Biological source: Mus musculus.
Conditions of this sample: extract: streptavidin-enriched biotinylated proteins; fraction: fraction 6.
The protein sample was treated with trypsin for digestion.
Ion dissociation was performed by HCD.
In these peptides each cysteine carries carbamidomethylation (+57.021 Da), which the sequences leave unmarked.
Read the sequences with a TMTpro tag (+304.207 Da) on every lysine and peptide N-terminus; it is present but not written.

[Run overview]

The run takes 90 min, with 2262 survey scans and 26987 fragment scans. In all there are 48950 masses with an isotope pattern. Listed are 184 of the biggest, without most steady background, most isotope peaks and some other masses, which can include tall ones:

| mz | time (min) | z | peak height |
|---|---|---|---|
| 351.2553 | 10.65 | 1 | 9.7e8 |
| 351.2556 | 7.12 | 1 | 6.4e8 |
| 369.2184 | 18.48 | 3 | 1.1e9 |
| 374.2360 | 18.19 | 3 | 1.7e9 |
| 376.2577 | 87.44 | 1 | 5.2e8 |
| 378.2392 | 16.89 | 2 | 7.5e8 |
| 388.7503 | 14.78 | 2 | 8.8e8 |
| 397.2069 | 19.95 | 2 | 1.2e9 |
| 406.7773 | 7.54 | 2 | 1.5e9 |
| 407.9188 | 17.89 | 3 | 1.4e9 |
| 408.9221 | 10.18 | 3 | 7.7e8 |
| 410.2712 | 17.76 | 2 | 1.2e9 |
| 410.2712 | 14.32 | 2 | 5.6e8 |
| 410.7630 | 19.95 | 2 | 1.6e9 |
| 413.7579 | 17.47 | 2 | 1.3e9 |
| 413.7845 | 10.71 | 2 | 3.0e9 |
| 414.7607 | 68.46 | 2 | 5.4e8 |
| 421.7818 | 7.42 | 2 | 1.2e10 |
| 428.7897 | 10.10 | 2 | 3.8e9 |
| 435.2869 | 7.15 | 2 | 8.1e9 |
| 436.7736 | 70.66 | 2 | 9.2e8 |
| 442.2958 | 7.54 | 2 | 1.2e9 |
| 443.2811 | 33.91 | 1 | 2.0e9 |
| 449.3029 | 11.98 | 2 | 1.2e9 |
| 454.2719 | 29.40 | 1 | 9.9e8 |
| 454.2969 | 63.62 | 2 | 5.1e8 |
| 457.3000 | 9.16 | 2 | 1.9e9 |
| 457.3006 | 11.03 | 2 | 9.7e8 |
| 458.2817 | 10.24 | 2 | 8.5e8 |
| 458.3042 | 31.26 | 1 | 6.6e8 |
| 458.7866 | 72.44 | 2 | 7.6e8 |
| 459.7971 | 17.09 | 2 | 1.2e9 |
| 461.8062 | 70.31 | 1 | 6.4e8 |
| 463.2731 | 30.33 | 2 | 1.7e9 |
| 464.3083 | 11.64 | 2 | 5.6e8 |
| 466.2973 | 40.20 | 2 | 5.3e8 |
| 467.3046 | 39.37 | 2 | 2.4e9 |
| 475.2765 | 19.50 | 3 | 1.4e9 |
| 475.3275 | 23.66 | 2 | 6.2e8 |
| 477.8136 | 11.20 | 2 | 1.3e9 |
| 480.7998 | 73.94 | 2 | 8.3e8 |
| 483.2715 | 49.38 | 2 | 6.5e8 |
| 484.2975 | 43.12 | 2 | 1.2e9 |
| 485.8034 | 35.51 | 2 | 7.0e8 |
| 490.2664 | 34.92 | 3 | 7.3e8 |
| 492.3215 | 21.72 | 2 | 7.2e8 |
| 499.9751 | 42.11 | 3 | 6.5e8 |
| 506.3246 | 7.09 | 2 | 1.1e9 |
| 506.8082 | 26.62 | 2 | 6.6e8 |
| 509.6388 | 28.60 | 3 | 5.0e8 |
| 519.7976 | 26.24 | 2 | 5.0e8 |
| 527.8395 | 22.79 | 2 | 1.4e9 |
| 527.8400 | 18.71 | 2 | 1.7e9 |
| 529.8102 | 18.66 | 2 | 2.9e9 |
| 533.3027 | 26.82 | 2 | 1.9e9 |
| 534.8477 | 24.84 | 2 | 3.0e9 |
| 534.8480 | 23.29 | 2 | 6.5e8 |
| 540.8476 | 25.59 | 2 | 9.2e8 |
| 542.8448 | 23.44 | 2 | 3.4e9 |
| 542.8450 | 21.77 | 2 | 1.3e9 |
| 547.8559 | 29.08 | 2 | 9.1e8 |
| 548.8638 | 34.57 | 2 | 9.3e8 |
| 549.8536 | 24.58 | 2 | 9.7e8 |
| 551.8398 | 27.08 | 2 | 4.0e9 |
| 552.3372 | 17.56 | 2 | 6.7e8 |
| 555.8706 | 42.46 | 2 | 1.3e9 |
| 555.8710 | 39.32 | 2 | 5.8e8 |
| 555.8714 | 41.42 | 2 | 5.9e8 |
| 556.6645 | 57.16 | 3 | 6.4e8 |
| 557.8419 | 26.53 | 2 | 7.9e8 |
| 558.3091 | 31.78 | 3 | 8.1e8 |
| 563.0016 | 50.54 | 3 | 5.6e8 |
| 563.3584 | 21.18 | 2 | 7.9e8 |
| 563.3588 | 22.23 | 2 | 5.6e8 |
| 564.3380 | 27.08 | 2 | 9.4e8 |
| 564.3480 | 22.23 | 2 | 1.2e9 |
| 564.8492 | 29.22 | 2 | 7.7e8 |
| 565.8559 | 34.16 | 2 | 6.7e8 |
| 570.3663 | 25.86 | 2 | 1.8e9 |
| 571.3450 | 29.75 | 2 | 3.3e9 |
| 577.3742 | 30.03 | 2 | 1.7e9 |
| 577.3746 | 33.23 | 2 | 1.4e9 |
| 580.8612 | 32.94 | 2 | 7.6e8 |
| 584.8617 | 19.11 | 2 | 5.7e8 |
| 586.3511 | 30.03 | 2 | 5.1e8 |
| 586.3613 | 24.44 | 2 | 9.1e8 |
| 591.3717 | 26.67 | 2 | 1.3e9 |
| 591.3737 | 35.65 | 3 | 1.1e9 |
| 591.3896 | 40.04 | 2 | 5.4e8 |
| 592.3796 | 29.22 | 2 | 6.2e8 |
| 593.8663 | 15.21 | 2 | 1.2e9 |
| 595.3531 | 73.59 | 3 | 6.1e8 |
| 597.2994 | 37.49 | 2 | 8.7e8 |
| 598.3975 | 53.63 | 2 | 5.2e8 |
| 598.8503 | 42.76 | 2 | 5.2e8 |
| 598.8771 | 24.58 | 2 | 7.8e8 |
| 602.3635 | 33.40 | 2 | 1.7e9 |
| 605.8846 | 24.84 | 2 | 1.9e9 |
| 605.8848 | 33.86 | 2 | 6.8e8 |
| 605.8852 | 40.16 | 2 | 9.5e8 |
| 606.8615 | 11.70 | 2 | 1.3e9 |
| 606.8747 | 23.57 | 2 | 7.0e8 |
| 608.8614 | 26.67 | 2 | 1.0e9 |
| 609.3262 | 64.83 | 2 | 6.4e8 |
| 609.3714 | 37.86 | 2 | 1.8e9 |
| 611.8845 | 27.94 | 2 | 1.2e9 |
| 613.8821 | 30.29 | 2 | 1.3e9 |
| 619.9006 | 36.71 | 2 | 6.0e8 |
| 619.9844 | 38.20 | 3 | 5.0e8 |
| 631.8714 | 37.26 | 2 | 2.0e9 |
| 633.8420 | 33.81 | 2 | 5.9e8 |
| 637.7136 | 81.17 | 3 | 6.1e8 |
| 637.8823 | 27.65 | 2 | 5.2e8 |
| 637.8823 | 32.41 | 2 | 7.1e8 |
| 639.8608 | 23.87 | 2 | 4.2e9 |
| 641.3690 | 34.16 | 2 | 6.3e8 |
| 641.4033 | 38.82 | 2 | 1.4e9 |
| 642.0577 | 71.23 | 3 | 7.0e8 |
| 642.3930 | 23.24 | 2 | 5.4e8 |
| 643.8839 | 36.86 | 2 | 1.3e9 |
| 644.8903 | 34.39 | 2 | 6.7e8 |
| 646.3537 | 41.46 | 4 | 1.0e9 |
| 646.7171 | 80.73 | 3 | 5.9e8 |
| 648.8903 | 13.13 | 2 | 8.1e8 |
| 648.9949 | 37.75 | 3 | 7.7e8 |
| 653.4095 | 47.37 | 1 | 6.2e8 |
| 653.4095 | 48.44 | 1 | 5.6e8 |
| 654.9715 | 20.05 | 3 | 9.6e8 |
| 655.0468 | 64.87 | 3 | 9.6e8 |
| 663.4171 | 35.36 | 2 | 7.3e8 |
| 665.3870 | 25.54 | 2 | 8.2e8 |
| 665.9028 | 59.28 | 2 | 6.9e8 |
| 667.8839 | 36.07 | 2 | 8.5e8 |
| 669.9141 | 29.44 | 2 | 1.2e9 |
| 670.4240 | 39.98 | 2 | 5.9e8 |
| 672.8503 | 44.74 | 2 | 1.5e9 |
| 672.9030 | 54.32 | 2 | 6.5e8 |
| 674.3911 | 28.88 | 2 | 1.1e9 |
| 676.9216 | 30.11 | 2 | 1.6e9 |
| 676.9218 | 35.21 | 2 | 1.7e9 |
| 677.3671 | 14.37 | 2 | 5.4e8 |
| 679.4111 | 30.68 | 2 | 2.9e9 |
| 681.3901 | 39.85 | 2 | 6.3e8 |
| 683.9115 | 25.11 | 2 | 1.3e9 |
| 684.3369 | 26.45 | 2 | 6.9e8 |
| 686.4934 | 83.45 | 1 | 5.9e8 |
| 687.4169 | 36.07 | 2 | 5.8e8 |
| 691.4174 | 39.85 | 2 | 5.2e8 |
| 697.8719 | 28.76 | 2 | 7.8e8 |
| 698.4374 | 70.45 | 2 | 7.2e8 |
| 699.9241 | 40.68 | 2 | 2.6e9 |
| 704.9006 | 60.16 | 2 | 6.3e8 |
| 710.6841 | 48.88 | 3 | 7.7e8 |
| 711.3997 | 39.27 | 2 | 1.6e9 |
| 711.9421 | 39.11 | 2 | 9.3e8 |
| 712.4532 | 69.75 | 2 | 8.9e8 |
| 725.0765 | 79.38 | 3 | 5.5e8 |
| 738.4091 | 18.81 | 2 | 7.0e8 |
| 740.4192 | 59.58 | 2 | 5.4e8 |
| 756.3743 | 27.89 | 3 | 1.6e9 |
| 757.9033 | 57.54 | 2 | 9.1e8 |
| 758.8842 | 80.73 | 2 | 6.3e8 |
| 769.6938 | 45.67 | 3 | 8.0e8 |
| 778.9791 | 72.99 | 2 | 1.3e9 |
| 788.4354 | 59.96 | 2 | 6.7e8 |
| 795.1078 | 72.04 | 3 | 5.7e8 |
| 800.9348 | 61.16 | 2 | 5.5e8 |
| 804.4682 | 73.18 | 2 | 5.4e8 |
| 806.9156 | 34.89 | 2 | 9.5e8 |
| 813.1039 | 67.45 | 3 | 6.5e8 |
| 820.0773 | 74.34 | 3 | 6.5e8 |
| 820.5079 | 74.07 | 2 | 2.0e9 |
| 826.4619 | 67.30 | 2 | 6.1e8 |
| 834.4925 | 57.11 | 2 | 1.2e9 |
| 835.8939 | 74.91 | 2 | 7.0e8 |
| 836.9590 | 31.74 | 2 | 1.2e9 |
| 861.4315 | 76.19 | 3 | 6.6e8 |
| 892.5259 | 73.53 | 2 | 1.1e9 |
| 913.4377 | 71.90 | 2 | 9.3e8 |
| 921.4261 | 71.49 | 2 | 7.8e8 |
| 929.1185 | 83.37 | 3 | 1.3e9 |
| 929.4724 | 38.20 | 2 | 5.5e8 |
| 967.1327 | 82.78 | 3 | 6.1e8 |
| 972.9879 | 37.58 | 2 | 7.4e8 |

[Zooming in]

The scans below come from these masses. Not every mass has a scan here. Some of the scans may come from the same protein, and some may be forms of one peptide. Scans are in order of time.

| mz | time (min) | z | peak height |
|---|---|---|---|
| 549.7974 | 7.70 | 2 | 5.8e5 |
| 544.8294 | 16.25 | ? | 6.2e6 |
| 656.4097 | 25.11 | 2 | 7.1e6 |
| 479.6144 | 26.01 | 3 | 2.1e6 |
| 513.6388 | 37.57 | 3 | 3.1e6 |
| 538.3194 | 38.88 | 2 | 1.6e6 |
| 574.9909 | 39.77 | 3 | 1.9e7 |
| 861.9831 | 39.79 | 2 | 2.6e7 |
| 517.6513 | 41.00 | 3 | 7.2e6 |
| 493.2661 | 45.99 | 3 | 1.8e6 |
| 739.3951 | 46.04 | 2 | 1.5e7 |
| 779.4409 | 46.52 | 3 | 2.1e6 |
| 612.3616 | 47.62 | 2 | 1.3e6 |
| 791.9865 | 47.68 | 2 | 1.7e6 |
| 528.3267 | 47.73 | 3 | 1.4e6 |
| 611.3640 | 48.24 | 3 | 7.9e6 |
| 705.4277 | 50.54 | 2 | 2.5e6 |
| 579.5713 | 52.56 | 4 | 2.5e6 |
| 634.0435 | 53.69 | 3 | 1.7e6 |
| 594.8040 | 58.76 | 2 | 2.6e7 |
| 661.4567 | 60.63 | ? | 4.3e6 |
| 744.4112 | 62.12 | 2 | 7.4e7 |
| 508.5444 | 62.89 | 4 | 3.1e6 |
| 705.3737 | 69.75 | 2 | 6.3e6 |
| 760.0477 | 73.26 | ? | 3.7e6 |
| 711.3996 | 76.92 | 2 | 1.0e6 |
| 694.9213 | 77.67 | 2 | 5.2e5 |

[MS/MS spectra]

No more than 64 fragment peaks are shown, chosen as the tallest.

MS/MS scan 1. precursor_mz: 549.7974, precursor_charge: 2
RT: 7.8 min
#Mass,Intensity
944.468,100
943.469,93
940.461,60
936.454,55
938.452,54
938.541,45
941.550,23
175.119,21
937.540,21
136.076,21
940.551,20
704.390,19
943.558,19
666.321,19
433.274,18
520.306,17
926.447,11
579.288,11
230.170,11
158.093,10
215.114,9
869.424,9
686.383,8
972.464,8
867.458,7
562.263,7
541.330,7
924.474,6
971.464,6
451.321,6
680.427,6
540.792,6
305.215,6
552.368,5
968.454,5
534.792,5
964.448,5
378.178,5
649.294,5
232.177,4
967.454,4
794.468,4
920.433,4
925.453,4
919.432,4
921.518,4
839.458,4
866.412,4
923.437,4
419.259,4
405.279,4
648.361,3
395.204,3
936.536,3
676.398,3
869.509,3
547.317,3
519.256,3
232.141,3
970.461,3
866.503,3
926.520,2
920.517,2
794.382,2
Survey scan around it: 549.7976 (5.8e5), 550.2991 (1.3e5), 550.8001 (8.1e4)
Peak assignments: 175.119 = y1; 232.141 = y2; 395.204 = y3; 579.288 = y5; 666.321 = y6; 433.274 = b1; 520.306 = b2; 704.390 = b4; 867.458 = b5; 924.474 = b6; 158.093 = y1-NH3; 215.114 = y2-NH3; 378.178 = y3-NH3; 562.263 = y5-NH3; 649.294 = y6-NH3; 686.383 = b4-H2O; 405.279 = a1; 676.398 = a4; 839.458 = a5; 540.792 = p-H2O(2+); 136.076 = imm. Y; 305.215 = whole tag
Peptide candidates:
  QSPSYGR, 0.98

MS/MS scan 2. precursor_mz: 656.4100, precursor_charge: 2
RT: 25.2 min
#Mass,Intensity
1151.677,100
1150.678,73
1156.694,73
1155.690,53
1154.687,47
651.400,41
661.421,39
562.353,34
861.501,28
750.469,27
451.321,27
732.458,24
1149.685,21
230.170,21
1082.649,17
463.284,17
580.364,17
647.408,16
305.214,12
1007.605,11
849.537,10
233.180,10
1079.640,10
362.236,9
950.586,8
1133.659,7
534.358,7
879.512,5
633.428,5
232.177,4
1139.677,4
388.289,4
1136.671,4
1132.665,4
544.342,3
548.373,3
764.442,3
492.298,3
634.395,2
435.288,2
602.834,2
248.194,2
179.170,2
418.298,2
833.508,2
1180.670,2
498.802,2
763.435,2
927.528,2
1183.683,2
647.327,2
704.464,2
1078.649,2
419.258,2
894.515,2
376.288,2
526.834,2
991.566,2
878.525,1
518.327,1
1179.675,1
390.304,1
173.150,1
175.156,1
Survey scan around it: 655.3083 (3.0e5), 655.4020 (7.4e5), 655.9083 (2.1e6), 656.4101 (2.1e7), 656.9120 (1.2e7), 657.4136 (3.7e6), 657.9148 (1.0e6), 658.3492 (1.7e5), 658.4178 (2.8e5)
Peak assignments: 451.321 = y1; 580.364 = y2; 651.400 = y3; 750.469 = y4; 849.537 = y5; 950.586 = y6; 362.236 = b1; 463.284 = b2; 562.353 = b3; 661.421 = b4; 732.458 = b5; 861.501 = b6; 544.342 = b3-H2O; 435.288 = a2; 534.358 = a3; 633.428 = a4; 704.464 = a5; 833.508 = a6; 647.408 = p-H2O(2+); 305.214 = whole tag
Peptide candidates:
  GTVVAEK, 0.99

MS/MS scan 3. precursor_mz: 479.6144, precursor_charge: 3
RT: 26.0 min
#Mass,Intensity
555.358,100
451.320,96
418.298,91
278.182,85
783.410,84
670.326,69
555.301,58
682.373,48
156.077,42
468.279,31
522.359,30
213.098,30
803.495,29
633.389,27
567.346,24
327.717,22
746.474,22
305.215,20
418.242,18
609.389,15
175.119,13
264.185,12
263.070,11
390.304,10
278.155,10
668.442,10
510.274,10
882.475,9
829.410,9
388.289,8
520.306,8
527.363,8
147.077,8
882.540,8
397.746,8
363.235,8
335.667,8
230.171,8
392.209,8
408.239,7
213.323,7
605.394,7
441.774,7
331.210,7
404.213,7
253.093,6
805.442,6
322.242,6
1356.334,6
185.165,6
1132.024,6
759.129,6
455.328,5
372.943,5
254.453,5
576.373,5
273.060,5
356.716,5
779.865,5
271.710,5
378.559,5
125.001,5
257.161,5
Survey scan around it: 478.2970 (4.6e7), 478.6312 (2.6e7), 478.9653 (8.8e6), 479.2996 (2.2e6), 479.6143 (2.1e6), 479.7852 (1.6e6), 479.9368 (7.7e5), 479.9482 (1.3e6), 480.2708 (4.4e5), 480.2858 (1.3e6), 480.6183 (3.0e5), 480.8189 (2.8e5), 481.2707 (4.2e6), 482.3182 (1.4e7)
Peak assignments: 175.119 = y1; 331.210 = y3; 418.242 = y4; 555.301 = y5; 278.155 = y5(2+); 670.326 = y6; 335.667 = y6(2+); 783.410 = y7; 392.209 = y7(2+); 882.475 = y8; 510.274 = y9(2+); 418.298 = b1; 555.358 = b2; 278.182 = b2(2+); 327.717 = b3(2+); 882.540 = b5; 441.774 = b5(2+); 257.161 = y2-NH3; 390.304 = a1; 527.363 = a2; 253.093 = internal DH; 305.215 = whole tag
Peptide candidates:
  IHVIDHSGVR, 0.99

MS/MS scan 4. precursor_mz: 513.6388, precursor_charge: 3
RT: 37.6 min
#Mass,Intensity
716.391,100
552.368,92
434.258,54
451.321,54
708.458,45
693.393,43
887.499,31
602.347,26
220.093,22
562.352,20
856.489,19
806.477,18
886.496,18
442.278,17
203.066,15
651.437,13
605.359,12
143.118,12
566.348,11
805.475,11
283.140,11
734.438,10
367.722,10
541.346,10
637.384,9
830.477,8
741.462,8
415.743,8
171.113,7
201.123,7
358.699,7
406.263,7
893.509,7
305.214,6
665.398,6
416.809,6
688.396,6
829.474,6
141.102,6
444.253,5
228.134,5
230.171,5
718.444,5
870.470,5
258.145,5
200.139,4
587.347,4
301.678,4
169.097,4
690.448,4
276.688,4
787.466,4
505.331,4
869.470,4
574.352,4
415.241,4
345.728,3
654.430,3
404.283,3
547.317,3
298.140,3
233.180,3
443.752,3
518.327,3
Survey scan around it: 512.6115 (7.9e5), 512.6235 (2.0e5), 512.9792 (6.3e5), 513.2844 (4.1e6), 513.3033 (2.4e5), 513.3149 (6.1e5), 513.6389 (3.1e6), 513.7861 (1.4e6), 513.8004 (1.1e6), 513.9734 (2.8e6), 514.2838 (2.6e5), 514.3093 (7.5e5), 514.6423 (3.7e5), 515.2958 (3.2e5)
Peak assignments: 451.321 = y1; 566.348 = y2; 637.384 = y3; 734.438 = y4; 367.722 = y4(2+); 404.283 = b1; 518.327 = b2; 605.359 = b3; 718.444 = b4; 805.475 = b5; 587.347 = b3-H2O; 787.466 = b5-H2O; 690.448 = a4; 305.214 = whole tag
Peptide candidates:
  VNSLSPADK, 0.99

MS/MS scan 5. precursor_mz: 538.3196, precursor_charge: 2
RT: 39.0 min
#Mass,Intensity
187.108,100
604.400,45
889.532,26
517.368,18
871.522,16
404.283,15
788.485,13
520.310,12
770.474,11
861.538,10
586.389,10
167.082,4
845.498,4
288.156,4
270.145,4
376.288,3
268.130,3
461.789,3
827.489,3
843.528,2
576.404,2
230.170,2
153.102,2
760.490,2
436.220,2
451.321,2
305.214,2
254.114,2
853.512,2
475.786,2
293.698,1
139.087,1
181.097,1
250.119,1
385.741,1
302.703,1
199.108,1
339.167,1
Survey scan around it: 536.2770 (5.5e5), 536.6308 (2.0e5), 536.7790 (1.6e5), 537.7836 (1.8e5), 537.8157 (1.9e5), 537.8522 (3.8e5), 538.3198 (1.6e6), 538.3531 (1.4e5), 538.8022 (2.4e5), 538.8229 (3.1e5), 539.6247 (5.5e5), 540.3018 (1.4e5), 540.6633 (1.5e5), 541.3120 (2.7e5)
Peak assignments: none made
Peptide candidates: unassigned

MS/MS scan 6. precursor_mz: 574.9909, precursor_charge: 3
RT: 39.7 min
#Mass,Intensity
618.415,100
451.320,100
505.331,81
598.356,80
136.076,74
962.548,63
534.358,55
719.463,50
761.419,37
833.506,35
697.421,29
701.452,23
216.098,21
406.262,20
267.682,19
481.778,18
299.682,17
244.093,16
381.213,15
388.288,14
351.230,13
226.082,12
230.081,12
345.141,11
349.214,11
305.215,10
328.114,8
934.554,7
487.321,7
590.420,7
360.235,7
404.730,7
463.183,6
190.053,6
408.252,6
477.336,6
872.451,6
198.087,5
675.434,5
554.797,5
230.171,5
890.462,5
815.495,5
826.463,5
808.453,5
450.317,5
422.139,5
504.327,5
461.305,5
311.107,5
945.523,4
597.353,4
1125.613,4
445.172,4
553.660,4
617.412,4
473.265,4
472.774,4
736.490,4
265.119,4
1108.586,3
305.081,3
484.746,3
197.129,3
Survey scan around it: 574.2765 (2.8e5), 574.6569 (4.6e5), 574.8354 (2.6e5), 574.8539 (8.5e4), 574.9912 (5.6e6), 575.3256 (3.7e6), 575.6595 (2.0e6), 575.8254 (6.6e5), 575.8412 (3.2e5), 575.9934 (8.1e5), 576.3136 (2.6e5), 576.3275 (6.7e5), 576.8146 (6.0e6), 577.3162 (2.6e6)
Peak assignments: 451.320 = y1; 598.356 = y2; 299.682 = y2(2+); 761.419 = y3; 381.213 = y3(2+); 890.462 = y4; 406.262 = b1; 505.331 = b2; 618.415 = b3; 719.463 = b4; 833.506 = b5; 962.548 = b6; 1125.613 = b7; 534.358 = y2-CH4SO; 267.682 = y2-CH4SO(2+); 697.421 = y3-CH4SO; 349.214 = y3-CH4SO(2+); 826.463 = y4-CH4SO; 872.451 = y4-H2O; 487.321 = b2-H2O; 701.452 = b4-H2O; 815.495 = b5-H2O; 945.523 = b6-NH3; 1108.586 = b7-NH3; 477.336 = a2; 590.420 = a3; 934.554 = a6; 553.660 = p-CH4SO(3+); 198.087 = internal TN-H2O; 216.098 = internal TN; 226.082 = internal NE-H2O; 244.093 = internal NE; 311.107 = internal YM(+15.99); 345.141 = internal TNE; 136.076 = imm. Y; 305.215 = whole tag
Peptide candidates:
  TVITNEYM(+15.99)K, 0.99

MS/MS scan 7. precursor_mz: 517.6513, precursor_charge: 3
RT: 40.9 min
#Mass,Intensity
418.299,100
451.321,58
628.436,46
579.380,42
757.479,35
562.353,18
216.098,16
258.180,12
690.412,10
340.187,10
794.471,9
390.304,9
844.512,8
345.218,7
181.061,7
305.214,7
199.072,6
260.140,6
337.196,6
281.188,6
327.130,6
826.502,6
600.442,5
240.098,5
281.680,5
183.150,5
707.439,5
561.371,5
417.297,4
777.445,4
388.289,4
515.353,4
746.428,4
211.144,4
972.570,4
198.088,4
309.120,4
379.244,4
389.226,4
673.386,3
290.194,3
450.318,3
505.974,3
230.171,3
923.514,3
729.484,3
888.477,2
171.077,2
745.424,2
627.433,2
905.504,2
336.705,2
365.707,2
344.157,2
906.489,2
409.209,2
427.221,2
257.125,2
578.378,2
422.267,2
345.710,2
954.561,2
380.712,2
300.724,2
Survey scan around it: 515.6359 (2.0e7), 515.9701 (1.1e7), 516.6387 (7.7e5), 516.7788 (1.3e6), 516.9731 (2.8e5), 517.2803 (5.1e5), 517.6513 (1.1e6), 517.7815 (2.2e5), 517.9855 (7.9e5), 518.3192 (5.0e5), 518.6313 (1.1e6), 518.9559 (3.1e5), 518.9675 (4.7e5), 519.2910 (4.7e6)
Peak assignments: 451.321 = y1; 579.380 = y2; 290.194 = y2(2+); 707.439 = y3; 794.471 = y4; 923.514 = y5; 418.299 = b1; 515.353 = b2; 628.436 = b3; 757.479 = b4; 844.512 = b5; 972.570 = b6; 561.371 = y2-H2O; 562.353 = y2-NH3; 281.680 = y2-NH3(2+); 690.412 = y3-NH3; 345.710 = y3-NH3(2+); 777.445 = y4-NH3; 389.226 = y4-NH3(2+); 905.504 = y5-H2O; 906.489 = y5-NH3; 826.502 = b5-H2O; 954.561 = b6-H2O; 390.304 = a1; 600.442 = a3; 729.484 = a4; 183.150 = internal PI-CO; 198.088 = internal SQ-H2O; 211.144 = internal PI; 216.098 = internal SQ; 257.125 = internal QQ; 340.187 = internal PIE; 344.157 = internal SQQ; 427.221 = internal PIES; 305.214 = whole tag
Peptide candidates:
  IPIESQQK, 0.99

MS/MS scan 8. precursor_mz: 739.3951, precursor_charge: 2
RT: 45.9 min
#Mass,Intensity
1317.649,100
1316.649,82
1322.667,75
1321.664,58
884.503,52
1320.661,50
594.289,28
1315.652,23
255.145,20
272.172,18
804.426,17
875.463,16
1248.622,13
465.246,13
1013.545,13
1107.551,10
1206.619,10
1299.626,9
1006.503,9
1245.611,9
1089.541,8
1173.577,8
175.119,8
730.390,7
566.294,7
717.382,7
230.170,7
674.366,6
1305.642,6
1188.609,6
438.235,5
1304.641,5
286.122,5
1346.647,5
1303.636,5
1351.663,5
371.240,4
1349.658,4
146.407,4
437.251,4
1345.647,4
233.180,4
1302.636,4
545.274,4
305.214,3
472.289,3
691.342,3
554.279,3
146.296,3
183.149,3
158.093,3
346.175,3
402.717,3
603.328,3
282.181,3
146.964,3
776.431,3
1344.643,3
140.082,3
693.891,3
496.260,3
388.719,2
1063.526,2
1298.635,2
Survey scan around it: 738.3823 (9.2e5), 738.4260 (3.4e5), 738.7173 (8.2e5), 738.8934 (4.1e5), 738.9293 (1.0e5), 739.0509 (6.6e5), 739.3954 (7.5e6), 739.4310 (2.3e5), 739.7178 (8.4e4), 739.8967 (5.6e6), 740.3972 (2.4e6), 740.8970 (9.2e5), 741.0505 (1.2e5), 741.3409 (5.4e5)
Peak assignments: 175.119 = y1; 272.172 = y2; 371.240 = y3; 472.289 = y4; 603.328 = y5; 674.366 = y6; 884.503 = y8; 1013.545 = y9; 465.246 = b1; 594.289 = b2; 691.342 = b3; 804.426 = b4; 875.463 = b5; 1006.503 = b6; 1107.551 = b7; 1206.619 = b8; 158.093 = y1-NH3; 255.145 = y2-NH3; 1089.541 = b7-H2O; 1188.609 = b8-H2O; 437.251 = a1; 566.294 = a2; 776.431 = a4; 730.390 = p-H2O(2+); 282.181 = internal PIA; 305.214 = whole tag
Peptide candidates:
  CEPIAMTVPR, 0.99

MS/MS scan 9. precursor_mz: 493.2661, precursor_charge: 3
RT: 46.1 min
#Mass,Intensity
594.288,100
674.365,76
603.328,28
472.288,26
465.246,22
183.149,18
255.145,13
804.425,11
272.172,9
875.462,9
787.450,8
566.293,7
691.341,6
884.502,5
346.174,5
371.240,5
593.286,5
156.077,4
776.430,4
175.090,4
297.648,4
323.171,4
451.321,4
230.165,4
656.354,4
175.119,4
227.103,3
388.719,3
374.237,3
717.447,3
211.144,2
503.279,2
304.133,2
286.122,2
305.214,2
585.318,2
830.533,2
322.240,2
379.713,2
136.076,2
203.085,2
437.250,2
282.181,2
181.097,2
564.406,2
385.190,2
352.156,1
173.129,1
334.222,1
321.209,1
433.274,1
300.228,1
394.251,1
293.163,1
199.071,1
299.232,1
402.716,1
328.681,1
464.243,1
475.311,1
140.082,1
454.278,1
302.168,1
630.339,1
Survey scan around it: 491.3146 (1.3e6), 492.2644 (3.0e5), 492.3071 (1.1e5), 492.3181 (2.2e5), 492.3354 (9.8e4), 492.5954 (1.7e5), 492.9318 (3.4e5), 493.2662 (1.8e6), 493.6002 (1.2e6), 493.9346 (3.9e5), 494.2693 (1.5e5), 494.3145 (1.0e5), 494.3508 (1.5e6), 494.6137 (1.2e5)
The same neutral mass as scan 8, in a different charge state and at about the same time. Recurring here: scan 8's b5, y1, y2, y3, y4, y5, y6 and y8.
Peak assignments: 175.119 = y1; 272.172 = y2; 371.240 = y3; 472.288 = y4; 603.328 = y5; 302.168 = y5(2+); 674.365 = y6; 787.450 = y7; 884.502 = y8; 465.246 = b1; 594.288 = b2; 691.341 = b3; 804.425 = b4; 875.462 = b5; 255.145 = y2-NH3; 454.278 = y4-H2O; 585.318 = y5-H2O; 293.163 = y5-H2O(2+); 656.354 = y6-H2O; 328.681 = y6-H2O(2+); 437.250 = a1; 566.293 = a2; 776.430 = a4; 175.090 = internal AM-CO; 183.149 = internal PI-CO; 203.085 = internal AM; 211.144 = internal PI; 227.103 = internal EP; 282.181 = internal PIA; 286.122 = internal AMT-H2O; 304.133 = internal AMT; 305.214 = whole tag
Peptide candidates:
  CEPIAMTVPR, 0.99

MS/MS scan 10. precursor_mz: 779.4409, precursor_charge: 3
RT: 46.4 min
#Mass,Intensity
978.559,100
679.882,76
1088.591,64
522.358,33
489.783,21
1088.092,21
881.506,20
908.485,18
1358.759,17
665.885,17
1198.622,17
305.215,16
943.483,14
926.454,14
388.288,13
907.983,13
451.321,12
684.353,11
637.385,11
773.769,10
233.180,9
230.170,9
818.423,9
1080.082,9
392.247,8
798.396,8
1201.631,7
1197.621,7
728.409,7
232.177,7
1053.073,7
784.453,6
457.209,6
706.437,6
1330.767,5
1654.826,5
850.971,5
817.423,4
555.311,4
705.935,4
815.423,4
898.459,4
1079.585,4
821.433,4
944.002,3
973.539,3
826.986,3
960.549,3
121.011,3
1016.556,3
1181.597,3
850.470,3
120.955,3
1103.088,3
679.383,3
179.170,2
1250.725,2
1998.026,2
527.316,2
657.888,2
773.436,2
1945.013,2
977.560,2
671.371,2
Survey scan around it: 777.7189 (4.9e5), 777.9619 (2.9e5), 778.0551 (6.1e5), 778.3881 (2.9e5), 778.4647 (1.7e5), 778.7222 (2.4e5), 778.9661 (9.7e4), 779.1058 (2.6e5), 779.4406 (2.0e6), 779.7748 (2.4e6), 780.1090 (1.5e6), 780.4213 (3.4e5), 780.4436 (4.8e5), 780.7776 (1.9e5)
Peak assignments: 451.321 = y1; 522.358 = y2; 637.385 = y3; 784.453 = y4; 881.506 = y5; 978.559 = y6; 489.783 = y6(2+); 705.935 = y7(2+); 826.986 = y9(2+); 392.247 = b1; 555.311 = b2; 684.353 = b3; 798.396 = b4; 926.454 = b5; 1358.759 = b6; 679.882 = b6(2+); 728.409 = b7(2+); 850.470 = b9(2+); 907.983 = b10(2+); 960.549 = y6-H2O; 671.371 = b6-NH3(2+); 527.316 = a2; 898.459 = a5; 1330.767 = a6; 773.436 = p-H2O(3+); 773.769 = p-NH3(3+); 457.209 = internal PPFD; 305.215 = whole tag; 706.437 = y7(2+) isotope; 850.971 = b9(2+) isotope; 908.485 = b10(2+) isotope
Peptide candidates:
  SYENQKPPFDAK, 0.99

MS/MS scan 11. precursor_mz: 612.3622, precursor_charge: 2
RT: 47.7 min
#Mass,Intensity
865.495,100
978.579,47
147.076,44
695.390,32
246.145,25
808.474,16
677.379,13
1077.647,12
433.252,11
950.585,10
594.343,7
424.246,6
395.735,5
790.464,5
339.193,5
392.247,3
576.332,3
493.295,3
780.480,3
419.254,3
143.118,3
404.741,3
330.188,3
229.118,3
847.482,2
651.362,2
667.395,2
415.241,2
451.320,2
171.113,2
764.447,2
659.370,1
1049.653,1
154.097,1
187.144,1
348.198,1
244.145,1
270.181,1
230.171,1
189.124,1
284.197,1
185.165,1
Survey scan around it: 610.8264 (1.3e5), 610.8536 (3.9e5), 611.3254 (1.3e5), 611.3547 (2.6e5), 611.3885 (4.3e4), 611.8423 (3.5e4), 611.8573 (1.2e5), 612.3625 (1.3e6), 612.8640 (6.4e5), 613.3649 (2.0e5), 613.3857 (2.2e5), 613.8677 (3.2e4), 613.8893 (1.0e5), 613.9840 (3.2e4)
Peak assignments: 147.076 = y1; 246.145 = y2; 392.247 = b1; 493.295 = b2; 594.343 = b3; 695.390 = b4; 808.474 = b5; 865.495 = b6; 978.579 = b7; 1077.647 = b8; 229.118 = y2-NH3; 576.332 = b3-H2O; 677.379 = b4-H2O; 790.464 = b5-H2O; 847.482 = b6-H2O; 667.395 = a4; 780.480 = a5; 950.585 = a7; 1049.653 = a8; 143.118 = internal IG-CO; 171.113 = internal IG; 270.181 = internal GLV; 284.197 = internal IGL
Peptide candidates:
  STTTIGLVQ, 0.99

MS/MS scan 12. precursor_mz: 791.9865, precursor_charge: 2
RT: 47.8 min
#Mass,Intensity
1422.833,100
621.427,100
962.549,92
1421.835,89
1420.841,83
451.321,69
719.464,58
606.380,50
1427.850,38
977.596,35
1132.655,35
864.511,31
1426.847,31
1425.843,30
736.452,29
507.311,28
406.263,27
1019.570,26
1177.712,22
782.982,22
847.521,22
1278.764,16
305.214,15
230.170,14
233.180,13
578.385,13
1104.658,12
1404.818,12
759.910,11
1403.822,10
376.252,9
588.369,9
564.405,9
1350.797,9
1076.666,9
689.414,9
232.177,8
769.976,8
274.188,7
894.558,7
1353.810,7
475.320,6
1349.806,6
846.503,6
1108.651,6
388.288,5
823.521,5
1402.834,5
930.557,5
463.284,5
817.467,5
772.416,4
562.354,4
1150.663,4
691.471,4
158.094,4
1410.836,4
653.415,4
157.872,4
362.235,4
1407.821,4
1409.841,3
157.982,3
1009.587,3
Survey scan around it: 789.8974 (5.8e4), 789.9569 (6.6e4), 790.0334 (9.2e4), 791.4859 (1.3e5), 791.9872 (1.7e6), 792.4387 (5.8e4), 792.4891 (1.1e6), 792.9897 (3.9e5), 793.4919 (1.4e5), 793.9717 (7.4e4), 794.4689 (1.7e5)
Peak assignments: 451.321 = y1; 564.405 = y2; 621.427 = y3; 736.452 = y4; 864.511 = y5; 977.596 = y6; 1076.666 = y7; 1177.712 = y8; 406.263 = b1; 507.311 = b2; 606.380 = b3; 719.464 = b4; 847.521 = b5; 962.549 = b6; 1019.570 = b7; 1132.655 = b8; 846.503 = y5-H2O; 588.369 = b3-H2O; 578.385 = a3; 691.471 = a4; 1104.658 = a8; 782.982 = p-H2O(2+); 305.214 = whole tag
Peptide candidates:
  TTVIQDGIK, 0.99

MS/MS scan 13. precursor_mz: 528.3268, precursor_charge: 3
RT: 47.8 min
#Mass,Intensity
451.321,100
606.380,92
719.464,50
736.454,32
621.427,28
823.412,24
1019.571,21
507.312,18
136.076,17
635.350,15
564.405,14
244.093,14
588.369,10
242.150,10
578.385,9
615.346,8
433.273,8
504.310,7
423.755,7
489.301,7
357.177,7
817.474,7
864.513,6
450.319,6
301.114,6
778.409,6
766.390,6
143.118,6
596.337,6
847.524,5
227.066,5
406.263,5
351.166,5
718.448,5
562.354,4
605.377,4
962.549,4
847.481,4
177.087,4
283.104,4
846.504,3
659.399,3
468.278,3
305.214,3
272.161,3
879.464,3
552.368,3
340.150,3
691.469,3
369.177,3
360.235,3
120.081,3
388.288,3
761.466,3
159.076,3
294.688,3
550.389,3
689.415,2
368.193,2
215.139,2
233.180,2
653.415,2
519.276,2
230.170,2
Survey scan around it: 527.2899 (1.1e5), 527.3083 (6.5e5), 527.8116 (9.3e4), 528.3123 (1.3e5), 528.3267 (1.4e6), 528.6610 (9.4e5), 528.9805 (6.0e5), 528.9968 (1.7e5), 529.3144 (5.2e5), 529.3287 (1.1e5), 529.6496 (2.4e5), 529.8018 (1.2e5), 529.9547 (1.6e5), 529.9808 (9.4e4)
Same neutral mass as scan 12, in a different charge state and at about the same time. Recurring here: scan 12's b5, b6, b7, y1, y2, y3, y4 and y5.
Peak assignments: 451.321 = y1; 564.405 = y2; 621.427 = y3; 736.454 = y4; 864.513 = y5; 489.301 = y6(2+); 406.263 = b1; 507.312 = b2; 606.380 = b3; 719.464 = b4; 847.524 = b5; 962.549 = b6; 1019.571 = b7; 718.448 = y4-H2O; 846.504 = y5-H2O; 847.481 = y5-NH3; 423.755 = y5-H2O(2+); 588.369 = b3-H2O; 578.385 = a3; 691.469 = a4; 242.150 = internal IQ; 244.093 = internal QD; 301.114 = internal QDG; 357.177 = internal IQD; 305.214 = whole tag
Peptide candidates:
  TTVIQDGIK, 0.99

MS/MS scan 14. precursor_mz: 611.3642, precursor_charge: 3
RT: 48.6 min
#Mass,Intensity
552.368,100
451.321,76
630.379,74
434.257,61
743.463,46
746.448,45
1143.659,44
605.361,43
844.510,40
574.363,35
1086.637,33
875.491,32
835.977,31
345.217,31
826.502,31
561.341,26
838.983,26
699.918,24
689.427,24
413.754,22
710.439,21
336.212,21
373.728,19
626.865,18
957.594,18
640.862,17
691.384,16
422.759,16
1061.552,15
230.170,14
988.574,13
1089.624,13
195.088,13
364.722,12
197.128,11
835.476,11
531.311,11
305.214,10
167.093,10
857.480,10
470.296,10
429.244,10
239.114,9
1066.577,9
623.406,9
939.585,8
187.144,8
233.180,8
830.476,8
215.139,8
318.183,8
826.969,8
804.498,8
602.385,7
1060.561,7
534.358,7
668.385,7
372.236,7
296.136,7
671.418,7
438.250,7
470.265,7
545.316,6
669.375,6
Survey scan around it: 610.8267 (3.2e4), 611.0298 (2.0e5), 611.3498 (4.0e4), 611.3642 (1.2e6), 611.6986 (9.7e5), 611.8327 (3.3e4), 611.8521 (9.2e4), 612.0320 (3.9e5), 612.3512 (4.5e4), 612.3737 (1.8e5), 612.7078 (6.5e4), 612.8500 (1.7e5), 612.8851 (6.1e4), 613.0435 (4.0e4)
Peak assignments: 451.321 = y1; 552.368 = y2; 689.427 = y3; 345.217 = y3(2+); 746.448 = y4; 373.728 = y4(2+); 875.491 = y5; 438.250 = y5(2+); 988.574 = y6; 1089.624 = y7; 545.316 = y7(2+); 699.918 = y10(2+); 434.257 = b1; 531.311 = b2; 630.379 = b3; 743.463 = b4; 844.510 = b5; 957.594 = b6; 1086.637 = b7; 1143.659 = b8; 640.862 = b9(2+); 691.384 = b10(2+); 534.358 = y2-H2O; 671.418 = y3-H2O; 336.212 = y3-H2O(2+); 364.722 = y4-H2O(2+); 857.480 = y5-H2O; 429.244 = y5-H2O(2+); 826.502 = b5-H2O; 939.585 = b6-H2O; 602.385 = a3; 605.361 = p-H2O(3+); 167.093 = internal GH-CO; 187.144 = internal IT-CO; 195.088 = internal GH; 197.128 = internal PV; 215.139 = internal IT; 239.114 = internal HT; 296.136 = internal GHT; 305.214 = whole tag
Peptide candidates:
  EPVITLEGHTK, 0.99

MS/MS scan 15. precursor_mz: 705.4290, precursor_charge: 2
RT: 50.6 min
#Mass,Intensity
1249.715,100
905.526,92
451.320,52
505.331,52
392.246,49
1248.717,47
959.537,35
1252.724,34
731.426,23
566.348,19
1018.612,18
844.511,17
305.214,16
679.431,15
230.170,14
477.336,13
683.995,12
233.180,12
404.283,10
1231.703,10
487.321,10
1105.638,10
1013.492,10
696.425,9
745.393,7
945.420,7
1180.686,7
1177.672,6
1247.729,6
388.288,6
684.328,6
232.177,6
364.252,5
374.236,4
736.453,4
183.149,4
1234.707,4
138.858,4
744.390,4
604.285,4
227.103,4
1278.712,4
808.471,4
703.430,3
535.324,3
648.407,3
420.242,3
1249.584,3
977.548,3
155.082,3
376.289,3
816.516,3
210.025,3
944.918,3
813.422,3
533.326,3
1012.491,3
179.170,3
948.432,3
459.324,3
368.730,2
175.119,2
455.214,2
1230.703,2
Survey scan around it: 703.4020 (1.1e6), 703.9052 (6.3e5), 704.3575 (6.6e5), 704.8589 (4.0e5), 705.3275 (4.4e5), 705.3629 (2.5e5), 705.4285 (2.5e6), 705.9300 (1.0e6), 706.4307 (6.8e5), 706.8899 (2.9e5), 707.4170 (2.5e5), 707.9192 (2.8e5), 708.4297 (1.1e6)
Peak assignments: 451.320 = y1; 566.348 = y2; 679.431 = y3; 808.471 = y4; 905.526 = y5; 1018.612 = y6; 392.246 = b1; 505.331 = b2; 731.426 = b4; 844.511 = b5; 959.537 = b6; 487.321 = b2-H2O; 364.252 = a1; 477.336 = a2; 703.430 = a4; 816.516 = a5; 696.425 = p-H2O(2+); 227.103 = internal PE; 455.214 = internal PEID; 305.214 = whole tag
Peptide candidates:
  SLPEIDK, 0.99

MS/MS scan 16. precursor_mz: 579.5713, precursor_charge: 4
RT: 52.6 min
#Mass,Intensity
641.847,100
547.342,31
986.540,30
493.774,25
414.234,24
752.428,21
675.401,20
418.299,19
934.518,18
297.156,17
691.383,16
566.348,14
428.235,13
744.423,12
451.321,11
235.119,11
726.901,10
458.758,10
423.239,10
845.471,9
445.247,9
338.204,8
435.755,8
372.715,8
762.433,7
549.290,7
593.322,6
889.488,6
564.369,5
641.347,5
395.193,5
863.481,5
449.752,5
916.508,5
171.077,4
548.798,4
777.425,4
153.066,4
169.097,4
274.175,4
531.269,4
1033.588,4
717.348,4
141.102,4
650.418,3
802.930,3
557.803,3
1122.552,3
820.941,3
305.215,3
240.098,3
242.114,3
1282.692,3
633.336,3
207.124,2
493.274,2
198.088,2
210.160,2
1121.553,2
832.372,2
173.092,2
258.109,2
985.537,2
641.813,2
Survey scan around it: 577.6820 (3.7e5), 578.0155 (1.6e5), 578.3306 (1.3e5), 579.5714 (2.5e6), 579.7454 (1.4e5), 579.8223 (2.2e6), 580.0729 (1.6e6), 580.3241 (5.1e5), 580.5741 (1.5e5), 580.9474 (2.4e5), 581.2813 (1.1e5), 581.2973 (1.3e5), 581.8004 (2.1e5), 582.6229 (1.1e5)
Peak assignments: 451.321 = y1; 566.348 = y2; 752.428 = y3; 889.488 = y4; 445.247 = y4(2+); 986.540 = y5; 493.774 = y5(2+); 557.803 = y6(2+); 593.322 = y7(2+); 1282.692 = y8; 641.847 = y8(2+); 428.235 = y8(3+); 691.383 = y9(2+); 726.901 = y10(2+); 777.425 = y11(2+); 820.941 = y12(2+); 633.336 = y14(3+); 418.299 = b1; 547.342 = b2; 675.401 = b3; 762.433 = b4; 863.481 = b5; 934.518 = b6; 1033.588 = b7; 548.798 = y6-H2O(2+); 549.290 = y6-NH3(2+); 744.423 = b4-H2O; 845.471 = b5-H2O; 916.508 = b6-H2O; 141.102 = internal PA-CO; 169.097 = internal PA; 173.092 = internal TA; 207.124 = internal PH-CO; 235.119 = internal PH; 240.098 = internal EQ-H2O; 258.109 = internal EQ; 297.156 = internal PAQ; 531.269 = internal PAQPH; 717.348 = internal PAQPHW; 305.215 = whole tag
Peptide candidates:
  LEQSTAVPAQPHWDK, 0.99

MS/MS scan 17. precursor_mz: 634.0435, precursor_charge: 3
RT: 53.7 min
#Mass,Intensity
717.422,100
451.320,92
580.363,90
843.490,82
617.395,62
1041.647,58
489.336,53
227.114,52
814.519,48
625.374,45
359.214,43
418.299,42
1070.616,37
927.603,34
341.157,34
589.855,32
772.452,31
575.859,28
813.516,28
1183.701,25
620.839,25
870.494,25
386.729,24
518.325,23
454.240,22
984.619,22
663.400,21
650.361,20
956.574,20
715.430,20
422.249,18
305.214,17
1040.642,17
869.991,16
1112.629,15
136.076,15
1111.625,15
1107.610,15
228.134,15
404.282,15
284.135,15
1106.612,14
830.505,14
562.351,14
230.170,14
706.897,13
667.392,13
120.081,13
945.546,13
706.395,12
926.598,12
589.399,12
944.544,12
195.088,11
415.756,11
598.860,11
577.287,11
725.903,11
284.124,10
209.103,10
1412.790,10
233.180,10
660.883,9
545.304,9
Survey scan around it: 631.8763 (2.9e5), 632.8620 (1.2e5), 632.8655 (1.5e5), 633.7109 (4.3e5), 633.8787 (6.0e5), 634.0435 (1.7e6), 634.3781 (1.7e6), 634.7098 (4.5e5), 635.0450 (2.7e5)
Peak assignments: 451.320 = y1; 580.363 = y2; 717.422 = y3; 359.214 = y3(2+); 830.505 = y4; 415.756 = y4(2+); 944.544 = y5; 706.395 = y10(2+); 418.299 = b1; 489.336 = b2; 715.430 = b4; 772.452 = b5; 843.490 = b6; 956.574 = b7; 1070.616 = b8; 1183.701 = b9; 660.883 = b10(2+); 562.351 = y2-H2O; 228.134 = internal LN; 284.124 = internal PEG; 305.214 = whole tag; 706.897 = y10(2+) isotope; 945.546 = y5 isotope
Peptide candidates:
  LAPEGALNIHEK, 0.99

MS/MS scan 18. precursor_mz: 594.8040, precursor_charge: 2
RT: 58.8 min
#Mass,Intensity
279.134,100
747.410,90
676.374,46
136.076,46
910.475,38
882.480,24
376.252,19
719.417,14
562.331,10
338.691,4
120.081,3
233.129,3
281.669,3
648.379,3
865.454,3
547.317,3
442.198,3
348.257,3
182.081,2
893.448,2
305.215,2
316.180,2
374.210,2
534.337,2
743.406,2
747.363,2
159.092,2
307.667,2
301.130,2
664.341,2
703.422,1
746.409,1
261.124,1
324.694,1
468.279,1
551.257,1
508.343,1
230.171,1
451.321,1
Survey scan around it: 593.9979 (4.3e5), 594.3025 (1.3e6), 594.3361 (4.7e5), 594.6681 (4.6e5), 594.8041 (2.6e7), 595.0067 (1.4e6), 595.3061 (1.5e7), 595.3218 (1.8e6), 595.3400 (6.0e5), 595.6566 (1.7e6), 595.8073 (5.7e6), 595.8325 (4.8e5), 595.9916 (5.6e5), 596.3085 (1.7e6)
Peak assignments: 182.081 = y1; 279.134 = y2; 442.198 = y3; 376.252 = b1; 562.331 = b2; 676.374 = b3; 747.410 = b4; 910.475 = b5; 261.124 = y2-H2O; 893.448 = b5-NH3; 348.257 = a1; 534.337 = a2; 648.379 = a3; 719.417 = a4; 882.480 = a5; 301.130 = internal WN; 136.076 = imm. Y; 159.092 = imm. W; 305.215 = whole tag
Peptide candidates:
  AWNAYPY, 0.99

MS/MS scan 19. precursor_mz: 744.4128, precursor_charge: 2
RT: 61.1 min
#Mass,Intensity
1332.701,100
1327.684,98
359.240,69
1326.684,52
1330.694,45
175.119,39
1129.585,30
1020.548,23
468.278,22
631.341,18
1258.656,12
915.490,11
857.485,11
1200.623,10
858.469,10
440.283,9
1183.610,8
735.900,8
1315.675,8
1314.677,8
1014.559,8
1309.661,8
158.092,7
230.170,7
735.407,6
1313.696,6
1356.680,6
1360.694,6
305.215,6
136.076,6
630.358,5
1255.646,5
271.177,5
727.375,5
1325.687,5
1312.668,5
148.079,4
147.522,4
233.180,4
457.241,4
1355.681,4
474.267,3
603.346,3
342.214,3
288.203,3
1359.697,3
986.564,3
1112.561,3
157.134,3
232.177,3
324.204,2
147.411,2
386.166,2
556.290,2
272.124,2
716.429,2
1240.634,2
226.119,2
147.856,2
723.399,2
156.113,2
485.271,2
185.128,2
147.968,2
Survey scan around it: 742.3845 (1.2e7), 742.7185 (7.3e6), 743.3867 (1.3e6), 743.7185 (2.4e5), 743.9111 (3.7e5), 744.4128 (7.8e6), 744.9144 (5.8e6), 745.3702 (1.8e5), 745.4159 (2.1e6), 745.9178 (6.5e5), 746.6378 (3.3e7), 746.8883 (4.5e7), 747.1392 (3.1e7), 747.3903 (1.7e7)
Peak assignments: 175.119 = y1; 288.203 = y2; 359.240 = y3; 474.267 = y4; 630.358 = y6; 857.485 = y8; 1020.548 = y9; 468.278 = b1; 631.341 = b2; 858.469 = b4; 915.490 = b5; 1014.559 = b6; 1129.585 = b7; 1200.623 = b8; 1313.696 = b9; 158.092 = y1-NH3; 271.177 = y2-NH3; 342.214 = y3-NH3; 457.241 = y4-NH3; 727.375 = y7-NH3; 1112.561 = b7-NH3; 440.283 = a1; 603.346 = a2; 716.429 = a3; 986.564 = a6; 735.407 = p-H2O(2+); 735.900 = p-NH3(2+); 157.134 = internal AL-CO; 185.128 = internal AL; 272.124 = internal GVD; 386.166 = internal NGVD; 136.076 = imm. Y; 305.215 = whole tag
Peptide candidates:
  YYLNGVDALR, 0.99

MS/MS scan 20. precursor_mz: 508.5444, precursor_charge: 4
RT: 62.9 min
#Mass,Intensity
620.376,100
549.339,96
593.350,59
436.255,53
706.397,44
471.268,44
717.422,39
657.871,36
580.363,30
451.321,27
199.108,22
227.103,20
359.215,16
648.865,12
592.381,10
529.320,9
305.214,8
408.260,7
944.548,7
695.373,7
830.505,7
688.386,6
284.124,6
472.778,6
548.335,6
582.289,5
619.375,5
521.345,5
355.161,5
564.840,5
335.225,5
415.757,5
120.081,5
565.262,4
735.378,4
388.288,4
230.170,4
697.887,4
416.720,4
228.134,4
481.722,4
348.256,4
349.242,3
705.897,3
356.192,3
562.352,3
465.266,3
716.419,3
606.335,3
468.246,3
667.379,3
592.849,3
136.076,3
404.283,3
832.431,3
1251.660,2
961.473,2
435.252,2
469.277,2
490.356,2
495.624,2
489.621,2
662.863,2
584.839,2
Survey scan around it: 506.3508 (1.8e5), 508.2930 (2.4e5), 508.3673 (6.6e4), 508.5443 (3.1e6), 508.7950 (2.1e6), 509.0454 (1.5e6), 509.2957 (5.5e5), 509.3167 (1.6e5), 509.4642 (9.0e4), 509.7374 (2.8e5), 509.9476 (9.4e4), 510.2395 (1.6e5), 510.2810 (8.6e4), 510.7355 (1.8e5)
Compared with scan 17, the neutral mass is about 131.04 Da heavier. Shared peaks include that scan's y1, y2, y3(2+), y4, y4(2+), y5 and y10(2+). Moved by the same mass: scan 17's b1 to 549.339 (b2 here), b2 to 620.376 (b3 here).
Peak assignments: 451.321 = y1; 580.363 = y2; 359.215 = y3(2+); 830.505 = y4; 415.757 = y4(2+); 944.548 = y5; 472.778 = y5(2+); 529.320 = y6(2+); 564.840 = y7(2+); 593.350 = y8(2+); 657.871 = y9(2+); 706.397 = y10(2+); 471.268 = y10(3+); 436.255 = b1; 549.339 = b2; 620.376 = b3; 562.352 = y2-H2O; 584.839 = y8-NH3(2+); 648.865 = y9-H2O(2+); 697.887 = y10-NH3(2+); 408.260 = a1; 521.345 = a2; 592.381 = a3; 199.108 = internal PE-CO; 227.103 = internal PE; 228.134 = internal LN; 284.124 = internal PEG; 355.161 = internal APEG; 356.192 = internal GALN; 468.246 = internal PEGAL; 582.289 = internal PEGALN; 305.214 = whole tag
Peptide candidates:
  MLAPEGALNIHEK, 0.99

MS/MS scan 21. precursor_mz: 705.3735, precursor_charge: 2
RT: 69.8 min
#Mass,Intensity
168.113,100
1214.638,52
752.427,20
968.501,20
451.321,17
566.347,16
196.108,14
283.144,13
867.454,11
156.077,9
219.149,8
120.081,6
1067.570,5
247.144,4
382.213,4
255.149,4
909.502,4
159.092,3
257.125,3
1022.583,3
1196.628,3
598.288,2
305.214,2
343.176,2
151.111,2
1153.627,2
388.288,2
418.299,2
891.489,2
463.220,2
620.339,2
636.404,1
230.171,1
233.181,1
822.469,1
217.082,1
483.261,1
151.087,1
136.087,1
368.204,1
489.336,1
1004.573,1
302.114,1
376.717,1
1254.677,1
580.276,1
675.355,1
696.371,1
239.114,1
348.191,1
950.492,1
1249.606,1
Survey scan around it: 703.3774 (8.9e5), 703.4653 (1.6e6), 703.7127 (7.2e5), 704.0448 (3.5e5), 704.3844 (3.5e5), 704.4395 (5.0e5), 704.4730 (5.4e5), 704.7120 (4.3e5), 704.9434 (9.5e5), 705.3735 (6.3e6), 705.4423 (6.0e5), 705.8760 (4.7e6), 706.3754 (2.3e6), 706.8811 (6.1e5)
Peak assignments: 156.077 = y1; 257.125 = y2; 418.299 = b1; 489.336 = b2; 636.404 = b3; 822.469 = b5; 909.502 = b6; 1022.583 = b7; 1153.627 = b8; 1254.677 = b9; 239.114 = y2-H2O; 891.489 = b6-H2O; 1004.573 = b7-H2O; 696.371 = p-H2O(2+); 120.081 = imm. F; 305.214 = whole tag
Peptide candidates:
  LAFGESLMTH, 0.90

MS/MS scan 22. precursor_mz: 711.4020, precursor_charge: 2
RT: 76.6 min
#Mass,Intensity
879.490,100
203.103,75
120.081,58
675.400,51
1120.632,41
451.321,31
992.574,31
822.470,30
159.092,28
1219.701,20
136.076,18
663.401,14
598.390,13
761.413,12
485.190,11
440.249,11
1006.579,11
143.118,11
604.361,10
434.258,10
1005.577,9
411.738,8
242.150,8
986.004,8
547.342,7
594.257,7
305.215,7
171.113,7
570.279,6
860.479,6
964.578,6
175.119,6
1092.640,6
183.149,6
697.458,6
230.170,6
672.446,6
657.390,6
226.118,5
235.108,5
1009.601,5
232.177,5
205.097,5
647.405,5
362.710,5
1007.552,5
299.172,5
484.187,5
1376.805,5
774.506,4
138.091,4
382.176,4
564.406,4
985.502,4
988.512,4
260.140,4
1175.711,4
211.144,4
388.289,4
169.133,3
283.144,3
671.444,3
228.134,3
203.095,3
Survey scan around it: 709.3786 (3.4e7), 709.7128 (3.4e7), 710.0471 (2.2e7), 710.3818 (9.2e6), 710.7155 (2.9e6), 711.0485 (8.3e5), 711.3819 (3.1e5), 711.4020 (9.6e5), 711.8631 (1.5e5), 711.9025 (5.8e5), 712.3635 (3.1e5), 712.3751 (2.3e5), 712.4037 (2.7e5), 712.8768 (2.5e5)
Peak assignments: 203.103 = y2; 434.258 = b1; 547.342 = b2; 604.361 = b3; 675.400 = b4; 822.470 = b5; 879.490 = b6; 992.574 = b7; 1120.632 = b8; 1219.701 = b9; 657.390 = b4-H2O; 647.405 = a4; 964.578 = a7; 1092.640 = a8; 143.118 = internal LG-CO; 171.113 = internal LG; 205.097 = internal FG; 228.134 = internal QV; 242.150 = internal LQ; 299.172 = internal GLQ; 120.081 = imm. F; 305.215 = whole tag
Peptide candidates:
  ELGAFGLQVPS, 0.99

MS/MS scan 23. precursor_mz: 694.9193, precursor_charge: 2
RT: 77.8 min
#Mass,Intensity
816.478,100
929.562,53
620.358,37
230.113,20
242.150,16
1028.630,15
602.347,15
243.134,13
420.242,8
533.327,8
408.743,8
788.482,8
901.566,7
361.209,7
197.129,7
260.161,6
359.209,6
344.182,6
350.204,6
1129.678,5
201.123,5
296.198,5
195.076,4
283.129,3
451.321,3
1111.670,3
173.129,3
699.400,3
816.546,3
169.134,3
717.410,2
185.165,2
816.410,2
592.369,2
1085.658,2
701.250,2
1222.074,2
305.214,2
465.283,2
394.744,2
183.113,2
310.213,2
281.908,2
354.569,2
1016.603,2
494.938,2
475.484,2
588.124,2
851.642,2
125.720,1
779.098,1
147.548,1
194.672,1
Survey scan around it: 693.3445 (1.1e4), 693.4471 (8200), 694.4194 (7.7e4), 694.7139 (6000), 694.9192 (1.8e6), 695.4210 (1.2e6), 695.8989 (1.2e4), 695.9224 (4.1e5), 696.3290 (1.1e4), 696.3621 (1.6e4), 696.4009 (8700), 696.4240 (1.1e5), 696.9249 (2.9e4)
Peak assignments: 260.161 = y2; 361.209 = y3; 420.242 = b1; 533.327 = b2; 620.358 = b3; 717.410 = b4; 816.478 = b5; 929.562 = b6; 1028.630 = b7; 1129.678 = b8; 242.150 = y2-H2O; 243.134 = y2-NH3; 344.182 = y3-NH3; 602.347 = b3-H2O; 699.400 = b4-H2O; 1111.670 = b8-H2O; 788.482 = a5; 901.566 = a6; 169.134 = internal PV-CO; 173.129 = internal LS-CO; 183.113 = internal LS-H2O; 197.129 = internal PV; 201.123 = internal LS; 230.113 = internal TQ; 310.213 = internal PVI; 305.214 = whole tag
Peptide candidates:
  DLSPVIVTQL, 0.99

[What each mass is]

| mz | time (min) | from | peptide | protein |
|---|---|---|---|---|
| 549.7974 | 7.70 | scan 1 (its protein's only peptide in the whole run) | QSPSYGR | HRNR of Homo sapiens, a contaminant (rests on one peptide) |
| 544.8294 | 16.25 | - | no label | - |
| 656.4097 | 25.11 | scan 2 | GTVVAEK | Coro1a |
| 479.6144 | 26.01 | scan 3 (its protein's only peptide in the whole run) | IHVIDHSGVR | Tbcb (rests on one peptide) |
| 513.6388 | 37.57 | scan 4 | VNSLSPADK | Pitrm1 |
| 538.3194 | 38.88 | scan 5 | no label | - |
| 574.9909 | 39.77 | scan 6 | TVITNEYM(+15.99)K | Pitpna |
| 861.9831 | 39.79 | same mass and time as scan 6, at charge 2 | TVITNEYM(+15.99)K | Pitpna |
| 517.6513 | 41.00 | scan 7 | IPIESQQK | Amer2 |
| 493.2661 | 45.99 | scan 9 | CEPIAMTVPR | Coro1a |
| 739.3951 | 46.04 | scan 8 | CEPIAMTVPR | Coro1a |
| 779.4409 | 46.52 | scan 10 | SYENQKPPFDAK | Por |
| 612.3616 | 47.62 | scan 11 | STTTIGLVQ | Mthfd1 |
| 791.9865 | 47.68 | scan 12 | TTVIQDGIK | Gtf3c1 |
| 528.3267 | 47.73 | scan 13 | TTVIQDGIK | Gtf3c1 |
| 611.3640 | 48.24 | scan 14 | EPVITLEGHTK | Coro1a |
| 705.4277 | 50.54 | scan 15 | SLPEIDK | Por |
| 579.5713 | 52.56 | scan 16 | LEQSTAVPAQPHWDK | Pitrm1 |
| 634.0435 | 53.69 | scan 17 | LAPEGALNIHEK | Pitpna |
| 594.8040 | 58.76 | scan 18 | AWNAYPY | Pitpna (or a close relative) |
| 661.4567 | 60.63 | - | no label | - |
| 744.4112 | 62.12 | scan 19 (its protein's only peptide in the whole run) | YYLNGVDALR | Naa30 (rests on one peptide) |
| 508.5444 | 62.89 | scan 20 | MLAPEGALNIHEK | Pitpna |
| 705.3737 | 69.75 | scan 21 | LAFGESLMTH | Blmh |
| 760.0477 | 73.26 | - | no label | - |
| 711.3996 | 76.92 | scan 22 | ELGAFGLQVPS | Acadvl |
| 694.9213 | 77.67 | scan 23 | DLSPVIVTQL | Tnpo3 |

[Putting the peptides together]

- Scans 2, 8, 9 and 14: 3 peptides of Coronin-1A (Coro1a, O89053). These scans cover residues 122-132, 208-214 and 345-354 of its 461 residues.
- Scans 4 and 16: 2 peptides of Presequence protease, mitochondrial (Pitrm1, Q8K411). These scans cover residues 291-305 and 526-534 of its 1036 residues.
- Scans 6, 17, 18 and 20: 4 peptides of Phosphatidylinositol transfer protein alpha isoform (Pitpna, P53810). These scans cover residues 75-94 and 97-105 of its 271 residues. 1 of the peptides could also come from a close relative.
- Scans 10 and 15: 2 peptides of NADPH--cytochrome P450 reductase (Por, P37040). These scans cover residues 124-130 and 268-279 of its 678 residues.